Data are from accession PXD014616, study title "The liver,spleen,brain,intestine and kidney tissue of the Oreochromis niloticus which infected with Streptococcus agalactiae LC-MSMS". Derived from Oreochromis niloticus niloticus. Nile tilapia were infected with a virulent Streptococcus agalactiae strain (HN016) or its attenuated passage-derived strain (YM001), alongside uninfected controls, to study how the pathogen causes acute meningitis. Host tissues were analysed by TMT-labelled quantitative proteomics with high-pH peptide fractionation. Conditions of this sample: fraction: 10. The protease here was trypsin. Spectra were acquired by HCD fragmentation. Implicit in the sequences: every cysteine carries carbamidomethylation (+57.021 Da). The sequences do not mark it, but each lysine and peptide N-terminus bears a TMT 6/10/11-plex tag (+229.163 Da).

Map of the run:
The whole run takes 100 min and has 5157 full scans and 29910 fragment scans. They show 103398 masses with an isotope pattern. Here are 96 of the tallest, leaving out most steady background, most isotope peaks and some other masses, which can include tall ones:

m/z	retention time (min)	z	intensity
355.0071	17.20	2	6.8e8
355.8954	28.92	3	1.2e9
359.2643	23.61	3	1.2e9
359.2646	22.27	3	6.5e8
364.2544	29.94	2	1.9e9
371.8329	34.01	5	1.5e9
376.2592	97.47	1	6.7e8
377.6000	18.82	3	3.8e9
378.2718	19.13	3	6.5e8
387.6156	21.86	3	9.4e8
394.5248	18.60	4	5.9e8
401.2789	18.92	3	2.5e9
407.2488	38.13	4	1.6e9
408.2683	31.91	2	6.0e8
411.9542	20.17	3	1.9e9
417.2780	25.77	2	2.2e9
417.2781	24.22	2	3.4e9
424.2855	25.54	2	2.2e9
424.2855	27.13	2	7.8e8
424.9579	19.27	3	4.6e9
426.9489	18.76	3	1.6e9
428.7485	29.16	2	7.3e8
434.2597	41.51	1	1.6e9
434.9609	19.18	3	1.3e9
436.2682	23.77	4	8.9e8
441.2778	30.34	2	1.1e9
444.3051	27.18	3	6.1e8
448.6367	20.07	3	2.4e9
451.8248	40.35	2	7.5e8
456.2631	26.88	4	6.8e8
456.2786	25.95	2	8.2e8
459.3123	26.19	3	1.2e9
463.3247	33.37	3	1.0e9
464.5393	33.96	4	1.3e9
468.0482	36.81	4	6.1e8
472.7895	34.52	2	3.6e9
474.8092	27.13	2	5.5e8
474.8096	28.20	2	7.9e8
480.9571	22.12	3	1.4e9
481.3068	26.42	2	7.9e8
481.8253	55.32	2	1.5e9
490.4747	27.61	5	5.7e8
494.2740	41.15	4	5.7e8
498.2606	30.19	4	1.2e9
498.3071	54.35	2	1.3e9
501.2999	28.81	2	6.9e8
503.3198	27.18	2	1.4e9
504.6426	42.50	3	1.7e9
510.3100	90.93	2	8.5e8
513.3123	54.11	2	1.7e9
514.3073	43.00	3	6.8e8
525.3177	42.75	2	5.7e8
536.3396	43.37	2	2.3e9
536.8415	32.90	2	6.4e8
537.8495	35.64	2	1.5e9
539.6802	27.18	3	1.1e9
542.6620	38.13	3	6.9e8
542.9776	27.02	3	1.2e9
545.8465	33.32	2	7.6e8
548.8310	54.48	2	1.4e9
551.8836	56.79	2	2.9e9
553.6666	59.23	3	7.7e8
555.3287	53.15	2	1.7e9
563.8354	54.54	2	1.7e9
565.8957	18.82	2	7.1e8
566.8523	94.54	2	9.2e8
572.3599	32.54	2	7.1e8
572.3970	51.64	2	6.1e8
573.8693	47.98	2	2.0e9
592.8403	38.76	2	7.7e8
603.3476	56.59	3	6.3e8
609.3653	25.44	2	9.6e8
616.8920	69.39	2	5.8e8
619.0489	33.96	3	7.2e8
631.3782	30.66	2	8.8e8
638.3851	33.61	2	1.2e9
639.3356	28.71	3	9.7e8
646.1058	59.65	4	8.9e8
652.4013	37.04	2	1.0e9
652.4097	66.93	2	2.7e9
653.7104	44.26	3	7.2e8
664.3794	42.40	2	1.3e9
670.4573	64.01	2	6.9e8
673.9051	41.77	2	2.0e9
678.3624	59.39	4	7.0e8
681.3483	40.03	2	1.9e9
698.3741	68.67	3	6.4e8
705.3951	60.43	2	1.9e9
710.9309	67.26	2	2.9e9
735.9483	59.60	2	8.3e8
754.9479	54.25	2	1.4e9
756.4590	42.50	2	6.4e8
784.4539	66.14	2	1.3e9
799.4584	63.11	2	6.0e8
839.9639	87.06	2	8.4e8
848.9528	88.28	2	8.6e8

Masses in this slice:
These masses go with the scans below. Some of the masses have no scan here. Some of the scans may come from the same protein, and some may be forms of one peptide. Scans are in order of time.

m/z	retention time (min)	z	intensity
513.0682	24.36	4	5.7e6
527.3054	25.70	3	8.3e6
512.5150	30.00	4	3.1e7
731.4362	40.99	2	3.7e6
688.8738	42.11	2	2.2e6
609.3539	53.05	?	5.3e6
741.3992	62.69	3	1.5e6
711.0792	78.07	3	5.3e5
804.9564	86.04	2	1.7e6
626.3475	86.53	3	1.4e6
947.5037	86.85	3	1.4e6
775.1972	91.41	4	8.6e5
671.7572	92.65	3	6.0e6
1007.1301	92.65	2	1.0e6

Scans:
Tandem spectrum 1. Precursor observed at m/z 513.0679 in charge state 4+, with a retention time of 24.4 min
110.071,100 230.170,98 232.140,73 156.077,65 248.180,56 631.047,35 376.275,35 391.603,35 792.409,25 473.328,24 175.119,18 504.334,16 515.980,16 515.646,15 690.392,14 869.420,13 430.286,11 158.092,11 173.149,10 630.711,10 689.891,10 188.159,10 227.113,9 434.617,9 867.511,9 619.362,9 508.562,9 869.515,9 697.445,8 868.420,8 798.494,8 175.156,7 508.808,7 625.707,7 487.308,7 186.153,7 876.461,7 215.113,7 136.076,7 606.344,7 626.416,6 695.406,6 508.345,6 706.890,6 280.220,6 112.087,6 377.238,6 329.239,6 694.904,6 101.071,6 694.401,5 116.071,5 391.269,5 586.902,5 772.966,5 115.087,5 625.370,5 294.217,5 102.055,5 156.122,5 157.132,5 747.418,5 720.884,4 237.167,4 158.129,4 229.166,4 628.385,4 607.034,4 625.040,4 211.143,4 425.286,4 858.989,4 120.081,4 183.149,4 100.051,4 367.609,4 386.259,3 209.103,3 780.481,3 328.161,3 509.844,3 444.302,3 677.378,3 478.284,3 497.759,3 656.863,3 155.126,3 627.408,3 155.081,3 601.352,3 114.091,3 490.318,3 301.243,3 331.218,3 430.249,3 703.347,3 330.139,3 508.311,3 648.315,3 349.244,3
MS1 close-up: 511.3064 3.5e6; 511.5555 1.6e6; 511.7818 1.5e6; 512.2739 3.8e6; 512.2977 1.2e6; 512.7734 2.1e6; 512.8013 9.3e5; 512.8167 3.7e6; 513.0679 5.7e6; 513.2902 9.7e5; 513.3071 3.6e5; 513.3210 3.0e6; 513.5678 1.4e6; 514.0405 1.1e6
Peptide: KIKDEQDQK with an M+1 precursor
Posterior probability: 0.99
Peaks accounted for: 101.07 [immonium Q], 102.06 [immonium E], 230.17 [tag ion], 294.22 [b1^2], 376.28 [y1], 391.60 [b4^3], 434.62 [b5^3], 487.31 [y2-17], 504.33 [y2], 508.31 [precursor-18^4], 508.56 [precursor-17^4], 515.65 [b7^3], 515.98 [b7^3 iso1], 586.90 [b4^2], 601.35 [y3-18], 619.36 [y3], 747.42 [y4], 772.97 [b7^2], 876.46 [y5]

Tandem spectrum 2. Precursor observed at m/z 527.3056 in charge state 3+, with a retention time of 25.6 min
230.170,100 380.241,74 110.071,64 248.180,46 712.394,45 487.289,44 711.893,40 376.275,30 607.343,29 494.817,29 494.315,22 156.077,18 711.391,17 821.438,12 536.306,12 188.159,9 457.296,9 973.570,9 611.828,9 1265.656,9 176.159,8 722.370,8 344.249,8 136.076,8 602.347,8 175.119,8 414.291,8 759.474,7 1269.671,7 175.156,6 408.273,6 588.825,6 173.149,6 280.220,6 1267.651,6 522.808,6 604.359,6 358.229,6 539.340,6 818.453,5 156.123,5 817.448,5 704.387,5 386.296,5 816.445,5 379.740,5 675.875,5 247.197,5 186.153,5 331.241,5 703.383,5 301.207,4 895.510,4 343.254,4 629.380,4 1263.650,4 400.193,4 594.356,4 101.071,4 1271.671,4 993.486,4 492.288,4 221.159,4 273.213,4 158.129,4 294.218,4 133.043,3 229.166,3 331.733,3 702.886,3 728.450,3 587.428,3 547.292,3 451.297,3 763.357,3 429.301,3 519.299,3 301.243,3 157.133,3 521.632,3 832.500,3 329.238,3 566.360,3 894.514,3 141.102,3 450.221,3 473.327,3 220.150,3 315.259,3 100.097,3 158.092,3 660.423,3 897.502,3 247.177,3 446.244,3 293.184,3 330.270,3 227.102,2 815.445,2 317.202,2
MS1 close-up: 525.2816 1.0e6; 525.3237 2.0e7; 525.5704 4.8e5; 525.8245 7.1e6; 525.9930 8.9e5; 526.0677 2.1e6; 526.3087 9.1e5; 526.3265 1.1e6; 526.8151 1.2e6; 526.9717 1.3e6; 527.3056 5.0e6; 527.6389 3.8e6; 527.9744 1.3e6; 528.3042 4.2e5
Peptide: KGDVDACK
Posterior probability: 0.99
Peaks accounted for: 133.04 [immonium C(cam)], 230.17 [tag ion], 294.22 [b1^2], 376.28 [y1], 380.24 [b3^2], 487.29 [b5^2], 521.63 [precursor-17^3], 522.81 [b6^2], 536.31 [y2], 587.43 [b1], 607.34 [y3], 722.37 [y4], 759.47 [b3], 821.44 [y5], 973.57 [b5], 993.49 [y7]

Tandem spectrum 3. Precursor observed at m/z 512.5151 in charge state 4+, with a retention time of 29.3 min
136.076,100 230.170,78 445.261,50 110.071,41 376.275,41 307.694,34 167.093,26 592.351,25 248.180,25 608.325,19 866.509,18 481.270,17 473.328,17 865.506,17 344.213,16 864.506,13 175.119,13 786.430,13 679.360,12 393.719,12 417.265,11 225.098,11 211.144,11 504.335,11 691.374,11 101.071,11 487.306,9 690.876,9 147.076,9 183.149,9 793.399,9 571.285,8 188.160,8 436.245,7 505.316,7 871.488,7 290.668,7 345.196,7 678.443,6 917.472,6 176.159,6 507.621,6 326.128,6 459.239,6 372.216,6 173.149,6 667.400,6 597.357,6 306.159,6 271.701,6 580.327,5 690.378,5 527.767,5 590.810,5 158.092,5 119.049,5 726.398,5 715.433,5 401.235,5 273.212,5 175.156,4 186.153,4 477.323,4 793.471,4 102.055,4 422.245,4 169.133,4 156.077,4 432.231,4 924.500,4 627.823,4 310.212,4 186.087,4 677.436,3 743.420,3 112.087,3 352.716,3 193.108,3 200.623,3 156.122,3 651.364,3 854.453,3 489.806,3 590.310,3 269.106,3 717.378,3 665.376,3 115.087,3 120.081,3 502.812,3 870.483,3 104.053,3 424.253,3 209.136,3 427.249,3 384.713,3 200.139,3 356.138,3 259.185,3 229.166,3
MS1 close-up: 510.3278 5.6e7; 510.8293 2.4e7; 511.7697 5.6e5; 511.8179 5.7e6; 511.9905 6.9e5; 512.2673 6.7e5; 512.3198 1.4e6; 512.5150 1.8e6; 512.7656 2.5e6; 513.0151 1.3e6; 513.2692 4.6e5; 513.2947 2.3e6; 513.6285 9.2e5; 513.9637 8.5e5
Peptide: unidentified

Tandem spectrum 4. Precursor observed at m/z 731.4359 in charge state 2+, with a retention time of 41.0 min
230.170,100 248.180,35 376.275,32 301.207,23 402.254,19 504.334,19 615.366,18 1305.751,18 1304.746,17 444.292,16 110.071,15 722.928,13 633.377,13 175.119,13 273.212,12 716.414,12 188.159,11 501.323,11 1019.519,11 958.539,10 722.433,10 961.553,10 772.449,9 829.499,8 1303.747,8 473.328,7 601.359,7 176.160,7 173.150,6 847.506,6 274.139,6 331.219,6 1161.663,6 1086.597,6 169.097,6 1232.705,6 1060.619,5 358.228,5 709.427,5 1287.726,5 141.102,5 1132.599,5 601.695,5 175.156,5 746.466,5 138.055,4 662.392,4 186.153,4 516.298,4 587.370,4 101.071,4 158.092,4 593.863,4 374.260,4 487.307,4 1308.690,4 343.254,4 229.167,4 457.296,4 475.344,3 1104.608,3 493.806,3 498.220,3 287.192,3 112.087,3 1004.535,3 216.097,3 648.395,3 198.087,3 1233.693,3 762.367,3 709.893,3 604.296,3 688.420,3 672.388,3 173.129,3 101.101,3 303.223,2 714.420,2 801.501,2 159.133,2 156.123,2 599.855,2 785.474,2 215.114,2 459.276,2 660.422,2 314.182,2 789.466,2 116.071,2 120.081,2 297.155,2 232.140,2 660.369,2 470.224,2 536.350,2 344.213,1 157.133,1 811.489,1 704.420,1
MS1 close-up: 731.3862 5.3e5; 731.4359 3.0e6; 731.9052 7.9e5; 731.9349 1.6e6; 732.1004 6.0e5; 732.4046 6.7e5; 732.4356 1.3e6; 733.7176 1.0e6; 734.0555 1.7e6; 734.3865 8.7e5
Peptide: ATVNTLEQK
Posterior probability: 0.99
Peaks accounted for: 101.07 [immonium Q], 230.17 [tag ion], 273.21 [a1], 301.21 [b1], 374.26 [a2], 376.28 [y1], 402.25 [b2], 473.33 [a3], 487.31 [y2-17], 501.32 [b3], 504.33 [y2], 587.37 [a4], 615.37 [b4], 633.38 [y3], 688.42 [a5], 716.41 [b5], 722.43 [precursor-18^2], 722.93 [precursor-17^2], 746.47 [y4], 801.50 [a6], 811.49 [b6-18], 829.50 [b6], 847.51 [y5], 958.54 [b7], 961.55 [y6], 1060.62 [y7], 1086.60 [b8], 1161.66 [y8]

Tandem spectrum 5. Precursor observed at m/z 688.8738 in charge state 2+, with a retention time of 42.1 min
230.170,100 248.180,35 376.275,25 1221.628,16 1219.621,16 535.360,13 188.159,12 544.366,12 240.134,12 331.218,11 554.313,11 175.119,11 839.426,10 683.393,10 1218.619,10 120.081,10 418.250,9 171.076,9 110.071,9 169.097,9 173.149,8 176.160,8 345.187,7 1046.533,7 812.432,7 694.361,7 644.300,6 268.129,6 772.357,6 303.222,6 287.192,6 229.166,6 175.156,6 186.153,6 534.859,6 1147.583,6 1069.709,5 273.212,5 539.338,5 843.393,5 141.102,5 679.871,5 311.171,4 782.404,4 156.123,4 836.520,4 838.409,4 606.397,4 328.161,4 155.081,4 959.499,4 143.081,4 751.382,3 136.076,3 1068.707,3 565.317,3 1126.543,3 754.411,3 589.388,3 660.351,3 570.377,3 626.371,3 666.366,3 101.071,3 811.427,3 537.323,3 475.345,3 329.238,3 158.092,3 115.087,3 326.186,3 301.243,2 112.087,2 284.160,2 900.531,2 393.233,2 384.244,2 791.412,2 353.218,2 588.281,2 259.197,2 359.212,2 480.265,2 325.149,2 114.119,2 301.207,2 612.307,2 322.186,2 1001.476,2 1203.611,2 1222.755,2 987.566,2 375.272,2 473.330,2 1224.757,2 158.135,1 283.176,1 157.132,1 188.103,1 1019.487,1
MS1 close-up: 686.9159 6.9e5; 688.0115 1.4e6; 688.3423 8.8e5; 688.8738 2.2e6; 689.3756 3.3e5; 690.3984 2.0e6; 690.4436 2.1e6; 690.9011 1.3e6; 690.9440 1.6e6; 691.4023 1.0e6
Peptide: TSFEGSYK
Posterior probability: 0.99
Peaks accounted for: 120.08 [immonium F], 136.08 [immonium Y], 230.17 [tag ion], 303.22 [a1], 331.22 [b1], 376.28 [y1], 418.25 [b2], 537.32 [a3], 539.34 [y2], 565.32 [b3], 626.37 [y3], 666.37 [y4-17], 679.87 [precursor-18^2], 683.39 [y4], 694.36 [b4], 751.38 [b5], 812.43 [y5], 838.41 [b6], 959.50 [y6], 1001.48 [b7], 1046.53 [y7]

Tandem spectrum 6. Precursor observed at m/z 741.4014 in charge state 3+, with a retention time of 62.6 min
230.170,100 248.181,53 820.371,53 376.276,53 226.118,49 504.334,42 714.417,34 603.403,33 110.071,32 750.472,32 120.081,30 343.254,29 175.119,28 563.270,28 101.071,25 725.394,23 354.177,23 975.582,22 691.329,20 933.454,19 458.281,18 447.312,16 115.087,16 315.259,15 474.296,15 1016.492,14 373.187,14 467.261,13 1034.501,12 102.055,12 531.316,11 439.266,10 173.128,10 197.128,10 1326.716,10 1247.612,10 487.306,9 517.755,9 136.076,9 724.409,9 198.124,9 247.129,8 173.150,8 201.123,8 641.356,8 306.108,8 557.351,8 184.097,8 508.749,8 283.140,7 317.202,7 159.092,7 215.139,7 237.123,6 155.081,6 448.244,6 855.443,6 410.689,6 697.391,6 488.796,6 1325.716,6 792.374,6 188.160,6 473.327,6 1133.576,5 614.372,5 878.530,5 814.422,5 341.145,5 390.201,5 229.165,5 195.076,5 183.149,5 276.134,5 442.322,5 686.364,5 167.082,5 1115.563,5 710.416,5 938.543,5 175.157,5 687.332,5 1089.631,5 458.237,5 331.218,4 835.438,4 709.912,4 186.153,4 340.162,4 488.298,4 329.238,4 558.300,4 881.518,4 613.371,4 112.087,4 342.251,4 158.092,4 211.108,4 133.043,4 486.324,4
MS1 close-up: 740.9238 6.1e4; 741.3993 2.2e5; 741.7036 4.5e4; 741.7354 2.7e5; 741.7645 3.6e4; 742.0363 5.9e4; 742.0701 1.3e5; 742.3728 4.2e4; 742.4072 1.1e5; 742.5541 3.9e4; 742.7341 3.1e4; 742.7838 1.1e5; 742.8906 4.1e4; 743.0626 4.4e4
Peptide: SMDQEITVNPQFVQK
Posterior probability: 0.99
Peaks accounted for: 101.07 [immonium Q], 102.06 [immonium E], 120.08 [immonium F], 230.17 [tag ion], 317.20 [b1], 340.16 [int. NPQ], 373.19 [int. PQF], 376.28 [y1], 448.24 [b2], 486.32 [y2-18], 487.31 [y2-17], 488.30 [y6^2], 504.33 [y2], 563.27 [b3], 603.40 [y3], 691.33 [b4], 750.47 [y4], 792.37 [a5], 820.37 [b5], 878.53 [y5], 933.45 [b6], 975.58 [y6], 1016.49 [b7-18], 1034.50 [b7], 1089.63 [y7], 1115.56 [b8-18], 1133.58 [b8], 1247.61 [b9]

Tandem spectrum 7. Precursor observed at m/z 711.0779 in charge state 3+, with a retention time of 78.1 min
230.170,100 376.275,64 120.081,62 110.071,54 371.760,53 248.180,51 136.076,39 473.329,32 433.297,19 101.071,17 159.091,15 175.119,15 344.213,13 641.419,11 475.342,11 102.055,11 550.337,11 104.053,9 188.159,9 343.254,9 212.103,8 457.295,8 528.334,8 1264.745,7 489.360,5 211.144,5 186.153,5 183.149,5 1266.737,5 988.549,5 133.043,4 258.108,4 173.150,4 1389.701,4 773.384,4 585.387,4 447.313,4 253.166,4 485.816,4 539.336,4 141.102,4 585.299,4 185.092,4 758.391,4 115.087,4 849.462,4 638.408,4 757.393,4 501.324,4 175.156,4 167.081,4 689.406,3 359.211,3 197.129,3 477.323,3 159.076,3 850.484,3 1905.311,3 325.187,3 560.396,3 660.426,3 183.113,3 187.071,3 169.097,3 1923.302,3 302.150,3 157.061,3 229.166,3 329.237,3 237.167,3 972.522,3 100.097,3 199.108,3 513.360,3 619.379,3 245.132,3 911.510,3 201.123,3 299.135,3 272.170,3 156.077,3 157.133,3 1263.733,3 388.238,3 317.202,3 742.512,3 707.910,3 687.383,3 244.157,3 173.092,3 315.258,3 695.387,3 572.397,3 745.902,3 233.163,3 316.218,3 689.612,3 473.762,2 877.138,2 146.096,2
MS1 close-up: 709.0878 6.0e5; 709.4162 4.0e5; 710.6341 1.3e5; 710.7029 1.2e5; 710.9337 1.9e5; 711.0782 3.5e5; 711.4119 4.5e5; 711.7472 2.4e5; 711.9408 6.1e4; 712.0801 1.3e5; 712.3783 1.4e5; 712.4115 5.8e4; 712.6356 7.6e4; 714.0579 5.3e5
Peptide: NLALFEDELDIRPK
Posterior probability: 0.85
Peaks accounted for: 102.06 [immonium E], 120.08 [immonium F], 230.17 [tag ion], 237.17 [y2^2], 316.22 [a1], 344.21 [b1], 371.76 [y4^2], 376.28 [y1], 457.30 [b2], 473.33 [y2], 485.82 [y6^2], 528.33 [b3], 550.34 [y7^2], 641.42 [b4], 742.51 [y4], 745.90 [y10^2], 1389.70 [b10]

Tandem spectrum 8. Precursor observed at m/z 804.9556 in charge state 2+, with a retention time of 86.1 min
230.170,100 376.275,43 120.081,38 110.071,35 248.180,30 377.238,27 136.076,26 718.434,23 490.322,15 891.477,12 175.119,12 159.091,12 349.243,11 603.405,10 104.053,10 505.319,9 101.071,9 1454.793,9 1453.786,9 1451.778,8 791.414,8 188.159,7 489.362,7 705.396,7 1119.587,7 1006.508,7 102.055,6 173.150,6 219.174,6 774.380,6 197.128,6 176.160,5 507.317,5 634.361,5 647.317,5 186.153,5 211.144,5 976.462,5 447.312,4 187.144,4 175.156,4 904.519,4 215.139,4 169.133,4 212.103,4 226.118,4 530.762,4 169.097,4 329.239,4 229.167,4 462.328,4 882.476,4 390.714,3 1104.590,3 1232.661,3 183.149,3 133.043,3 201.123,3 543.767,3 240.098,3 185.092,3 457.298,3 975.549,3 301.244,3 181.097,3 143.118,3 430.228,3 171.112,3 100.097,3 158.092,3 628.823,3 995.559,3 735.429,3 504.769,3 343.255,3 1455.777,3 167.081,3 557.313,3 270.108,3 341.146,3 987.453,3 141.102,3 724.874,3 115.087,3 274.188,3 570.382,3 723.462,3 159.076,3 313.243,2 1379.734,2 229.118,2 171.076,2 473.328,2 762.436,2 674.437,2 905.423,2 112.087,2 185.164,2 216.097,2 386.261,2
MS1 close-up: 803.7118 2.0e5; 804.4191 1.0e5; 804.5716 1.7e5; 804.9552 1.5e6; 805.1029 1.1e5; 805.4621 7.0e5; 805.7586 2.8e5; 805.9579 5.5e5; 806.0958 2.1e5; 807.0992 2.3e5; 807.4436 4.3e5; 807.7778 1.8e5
Peptide: FILDWAEEK
Posterior probability: 0.99
Peaks accounted for: 102.06 [immonium E], 120.08 [immonium F], 159.09 [immonium W], 230.17 [tag ion], 349.24 [a1], 376.28 [y1], 377.24 [b1], 462.33 [a2], 490.32 [b2], 505.32 [y2], 603.41 [b3], 634.36 [y3], 705.40 [y4], 718.43 [b4], 891.48 [y5], 904.52 [b5], 975.55 [b6], 1006.51 [y6], 1104.59 [b7], 1119.59 [y7], 1232.66 [y8]

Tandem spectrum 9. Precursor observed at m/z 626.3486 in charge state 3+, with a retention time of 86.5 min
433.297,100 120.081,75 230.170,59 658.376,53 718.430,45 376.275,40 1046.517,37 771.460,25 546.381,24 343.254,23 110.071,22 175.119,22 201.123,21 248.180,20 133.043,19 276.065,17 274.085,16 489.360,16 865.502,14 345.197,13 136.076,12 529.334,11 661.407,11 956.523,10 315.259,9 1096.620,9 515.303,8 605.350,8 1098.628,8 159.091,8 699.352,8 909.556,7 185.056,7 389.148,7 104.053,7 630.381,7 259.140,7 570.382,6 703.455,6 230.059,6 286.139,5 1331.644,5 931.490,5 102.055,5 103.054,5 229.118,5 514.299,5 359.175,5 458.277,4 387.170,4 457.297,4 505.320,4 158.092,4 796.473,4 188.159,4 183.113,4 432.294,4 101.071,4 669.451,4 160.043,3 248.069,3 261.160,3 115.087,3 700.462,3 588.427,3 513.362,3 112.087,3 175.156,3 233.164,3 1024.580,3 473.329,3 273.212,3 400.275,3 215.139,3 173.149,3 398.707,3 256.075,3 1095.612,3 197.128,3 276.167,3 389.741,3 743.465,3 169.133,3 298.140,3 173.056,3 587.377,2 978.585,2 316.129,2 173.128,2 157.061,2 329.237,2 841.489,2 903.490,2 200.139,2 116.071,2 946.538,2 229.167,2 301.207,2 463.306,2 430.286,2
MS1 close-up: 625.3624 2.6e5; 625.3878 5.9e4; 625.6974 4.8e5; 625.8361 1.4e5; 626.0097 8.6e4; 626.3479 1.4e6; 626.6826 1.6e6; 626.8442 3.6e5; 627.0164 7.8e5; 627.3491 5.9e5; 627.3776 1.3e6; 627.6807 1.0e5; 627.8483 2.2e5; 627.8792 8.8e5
Peptide: IWELCDIGDIGK
Posterior probability: 0.99
Peaks accounted for: 102.06 [immonium E], 133.04 [immonium C(cam)], 159.09 [immonium W], 230.17 [tag ion], 286.14 [int. DIG], 315.26 [a1], 343.25 [b1], 376.28 [y1], 389.15 [int. LCD], 433.30 [y2], 529.33 [b2], 546.38 [y3], 630.38 [a3], 658.38 [b3], 661.41 [y4], 718.43 [y5], 743.47 [a4], 771.46 [b4], 903.49 [a5], 931.49 [b5], 946.54 [y7], 1046.52 [b6], 1331.64 [b9]

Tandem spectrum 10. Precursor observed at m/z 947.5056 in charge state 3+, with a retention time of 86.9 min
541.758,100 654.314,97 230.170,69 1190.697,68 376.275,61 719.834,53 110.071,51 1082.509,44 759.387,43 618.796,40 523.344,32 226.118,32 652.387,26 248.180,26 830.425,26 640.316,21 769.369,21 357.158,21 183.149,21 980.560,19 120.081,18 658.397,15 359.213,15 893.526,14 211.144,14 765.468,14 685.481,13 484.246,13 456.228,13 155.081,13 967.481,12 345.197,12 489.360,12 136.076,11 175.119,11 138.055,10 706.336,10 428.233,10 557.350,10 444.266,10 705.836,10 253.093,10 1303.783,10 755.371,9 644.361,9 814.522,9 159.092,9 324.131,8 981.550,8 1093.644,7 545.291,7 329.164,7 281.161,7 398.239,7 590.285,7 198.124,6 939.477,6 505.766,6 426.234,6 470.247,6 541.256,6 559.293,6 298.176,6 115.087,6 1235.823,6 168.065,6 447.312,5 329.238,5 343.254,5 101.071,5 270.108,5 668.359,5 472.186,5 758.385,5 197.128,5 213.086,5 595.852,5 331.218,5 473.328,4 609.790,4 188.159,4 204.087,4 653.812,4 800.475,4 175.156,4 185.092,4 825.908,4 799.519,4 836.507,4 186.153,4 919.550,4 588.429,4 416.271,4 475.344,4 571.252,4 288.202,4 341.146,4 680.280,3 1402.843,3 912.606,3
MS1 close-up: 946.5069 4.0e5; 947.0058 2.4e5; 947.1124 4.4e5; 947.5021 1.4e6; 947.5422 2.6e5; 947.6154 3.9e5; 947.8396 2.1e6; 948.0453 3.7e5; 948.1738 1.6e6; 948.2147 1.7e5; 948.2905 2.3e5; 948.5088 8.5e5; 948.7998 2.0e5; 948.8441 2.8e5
Peptide: EWVDAHDPGAMVIPLSGALEFK
Posterior probability: 0.99
Peaks accounted for: 110.07 [immonium H], 120.08 [immonium F], 155.08 [int. PG], 159.09 [immonium W], 183.15 [int. IP-28], 185.09 [int. DP-28], 211.14 [int. IP], 213.09 [int. DP], 226.12 [int. PGA], 230.17 [tag ion], 253.09 [int. HD], 270.11 [int. DPG], 298.18 [int. PLS], 324.13 [int. DAH], 331.22 [a1], 341.15 [int. DPGA], 357.16 [int. PGAM], 359.21 [b1], 376.28 [y1], 426.23 [int. PLSGA], 456.23 [int. PGAMV], 484.25 [b6^2], 523.34 [y2], 541.76 [b7^2], 545.29 [b2], 590.29 [b8^2], 595.85 [y9^2], 609.79 [b9-18^2], 618.80 [b9^2], 644.36 [b3], 652.39 [y3], 654.31 [b10^2], 719.83 [b11^2], 759.39 [b4], 765.47 [y4], 769.37 [b12^2], 825.91 [b13^2], 830.43 [b5], 836.51 [y5], 893.53 [y6], 967.48 [b6], 980.56 [y7], 1082.51 [b7], 1093.64 [y8], 1190.70 [y9], 1303.78 [y10], 1402.84 [y11]

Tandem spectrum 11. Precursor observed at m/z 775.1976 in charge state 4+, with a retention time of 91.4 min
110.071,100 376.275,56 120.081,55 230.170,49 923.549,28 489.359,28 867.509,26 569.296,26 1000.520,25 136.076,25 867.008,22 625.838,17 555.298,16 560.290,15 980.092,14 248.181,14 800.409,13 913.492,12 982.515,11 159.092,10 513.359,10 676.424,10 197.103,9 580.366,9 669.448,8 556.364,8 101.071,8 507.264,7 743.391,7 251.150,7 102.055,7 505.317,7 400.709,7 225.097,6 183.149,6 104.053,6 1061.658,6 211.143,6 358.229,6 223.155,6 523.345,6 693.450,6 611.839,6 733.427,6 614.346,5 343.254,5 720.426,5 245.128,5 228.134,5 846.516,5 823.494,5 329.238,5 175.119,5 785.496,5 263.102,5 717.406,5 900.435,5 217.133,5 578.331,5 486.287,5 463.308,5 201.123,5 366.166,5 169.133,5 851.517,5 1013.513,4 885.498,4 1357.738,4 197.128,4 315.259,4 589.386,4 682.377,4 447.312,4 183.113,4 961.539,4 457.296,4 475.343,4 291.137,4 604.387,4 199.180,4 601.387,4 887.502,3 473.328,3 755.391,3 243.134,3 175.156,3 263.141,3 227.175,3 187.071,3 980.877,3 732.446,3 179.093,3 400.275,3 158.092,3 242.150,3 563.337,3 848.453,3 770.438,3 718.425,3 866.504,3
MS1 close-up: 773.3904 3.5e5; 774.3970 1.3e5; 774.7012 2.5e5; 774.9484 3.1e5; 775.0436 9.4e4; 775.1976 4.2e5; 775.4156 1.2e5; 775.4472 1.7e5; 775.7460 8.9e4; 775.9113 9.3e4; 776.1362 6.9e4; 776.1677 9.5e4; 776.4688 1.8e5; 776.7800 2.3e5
Peptide: QQQEGLSHLISVIKDDLEDIK with an M+2 precursor
Posterior probability: 0.99
Peaks accounted for: 101.07 [immonium Q], 102.06 [immonium E], 110.07 [immonium H], 183.11 [int. LS-18], 187.07 [int. EG], 197.10 [int. SH-28], 199.18 [int. LI-28], 201.12 [int. LS], 223.16 [int. HL-28], 225.10 [int. SH], 227.18 [int. LI], 230.17 [tag ion], 243.13 [int. LE], 251.15 [int. HL], 358.23 [b1], 376.28 [y1], 486.29 [b2], 489.36 [y2], 560.29 [b8-18^2], 569.30 [b8^2], 604.39 [y3], 614.35 [b3], 625.84 [b9^2], 682.38 [b10^2], 733.43 [y4], 743.39 [b4], 770.44 [precursor-17^4], 800.41 [b5], 823.49 [y10^2], 846.52 [y5], 867.01 [y11^2], 867.51 [y11^2 iso1], 885.50 [a6], 913.49 [b6], 923.55 [y12^2], 961.54 [y6], 980.09 [y13^2], 982.52 [b7-18], 1000.52 [b7]

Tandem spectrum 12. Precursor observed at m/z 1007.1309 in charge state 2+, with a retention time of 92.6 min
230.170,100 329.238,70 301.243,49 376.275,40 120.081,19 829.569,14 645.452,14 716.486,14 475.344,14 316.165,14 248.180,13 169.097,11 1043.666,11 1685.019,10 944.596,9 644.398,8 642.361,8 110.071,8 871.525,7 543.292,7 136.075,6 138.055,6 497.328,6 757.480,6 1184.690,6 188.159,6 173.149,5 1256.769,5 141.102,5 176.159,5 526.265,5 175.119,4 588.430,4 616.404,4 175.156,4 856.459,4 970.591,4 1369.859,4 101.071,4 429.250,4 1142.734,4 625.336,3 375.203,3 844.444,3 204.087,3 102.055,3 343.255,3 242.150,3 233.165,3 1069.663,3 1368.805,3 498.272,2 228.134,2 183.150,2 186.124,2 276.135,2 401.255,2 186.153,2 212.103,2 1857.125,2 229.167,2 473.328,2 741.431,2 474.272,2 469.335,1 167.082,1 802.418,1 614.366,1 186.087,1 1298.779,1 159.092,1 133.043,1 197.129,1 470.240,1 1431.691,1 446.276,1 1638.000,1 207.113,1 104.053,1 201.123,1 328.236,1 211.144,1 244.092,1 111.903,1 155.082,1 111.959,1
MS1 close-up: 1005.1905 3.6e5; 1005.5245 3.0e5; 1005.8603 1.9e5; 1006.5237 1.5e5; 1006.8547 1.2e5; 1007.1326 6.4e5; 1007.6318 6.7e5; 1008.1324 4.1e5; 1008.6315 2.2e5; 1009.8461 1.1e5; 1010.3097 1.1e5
Peptide: VPAFLNVVDIAGLVK
Posterior probability: 0.99
Peaks accounted for: 120.08 [immonium F], 141.10 [int. PA-28], 169.10 [int. PA], 228.13 [int. LN], 230.17 [tag ion], 242.15 [int. IAG], 301.24 [a1], 316.17 [int. PAF], 329.24 [b1], 375.20 [int. FLN], 376.28 [y1], 429.25 [int. PAFL], 469.34 [a3], 474.27 [int. FLNV], 475.34 [y2], 497.33 [b3], 543.29 [int. PAFLN], 588.43 [y3], 616.40 [a4], 642.36 [int. PAFLNV], 644.40 [b4], 645.45 [y4], 716.49 [y5], 757.48 [b5], 829.57 [y6], 871.53 [b6], 944.60 [y7], 970.59 [b7], 1043.67 [y8], 1069.66 [b8], 1142.73 [y9], 1184.69 [b9], 1256.77 [y10], 1368.81 [b11], 1369.86 [y11], 1685.02 [y14]

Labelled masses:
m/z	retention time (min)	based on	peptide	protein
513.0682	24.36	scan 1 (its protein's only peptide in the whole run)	KIKDEQDQK with an M+1 precursor	il16 (rests on one peptide)
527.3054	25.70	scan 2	KGDVDACK	Protein NLRC3 (A0A669DXN6)
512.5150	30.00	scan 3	unlabelled	-
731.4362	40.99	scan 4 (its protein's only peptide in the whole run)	ATVNTLEQK	MAP2K6 (rests on one peptide)
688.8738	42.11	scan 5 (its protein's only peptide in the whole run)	TSFEGSYK	NUDT9 (rests on one peptide)
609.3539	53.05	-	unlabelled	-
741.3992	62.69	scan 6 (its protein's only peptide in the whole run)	SMDQEITVNPQFVQK	COPS3 (rests on one peptide)
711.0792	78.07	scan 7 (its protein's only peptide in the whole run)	NLALFEDELDIRPK	SLC12A4 (rests on one peptide)
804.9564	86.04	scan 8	FILDWAEEK	Protein NLRC3 (A0A669DXN6)
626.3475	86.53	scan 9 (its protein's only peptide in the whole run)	IWELCDIGDIGK	EPS15 (rests on one peptide)
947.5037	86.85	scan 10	EWVDAHDPGAMVIPLSGALEFK	Obg-like ATPase 1 (I3IYA5)
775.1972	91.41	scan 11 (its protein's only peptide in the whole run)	QQQEGLSHLISVIKDDLEDIK with an M+2 precursor	NUP54 (rests on one peptide)
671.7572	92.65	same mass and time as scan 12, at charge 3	VPAFLNVVDIAGLVK	Obg-like ATPase 1 (I3IYA5)
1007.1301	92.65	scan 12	VPAFLNVVDIAGLVK	Obg-like ATPase 1 (I3IYA5)

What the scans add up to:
- Scans 2 and 8: 2 peptides of Protein NLRC3 (LOC106096454, A0A669DXN6). These scans cover residues 335-343 and 1032-1039 of its 1130 residues.
- Scans 10 and 12: 2 peptides of Obg-like ATPase 1 (LOC100712451, I3IYA5). These scans cover residues 83-97 and 248-269 of its 395 residues.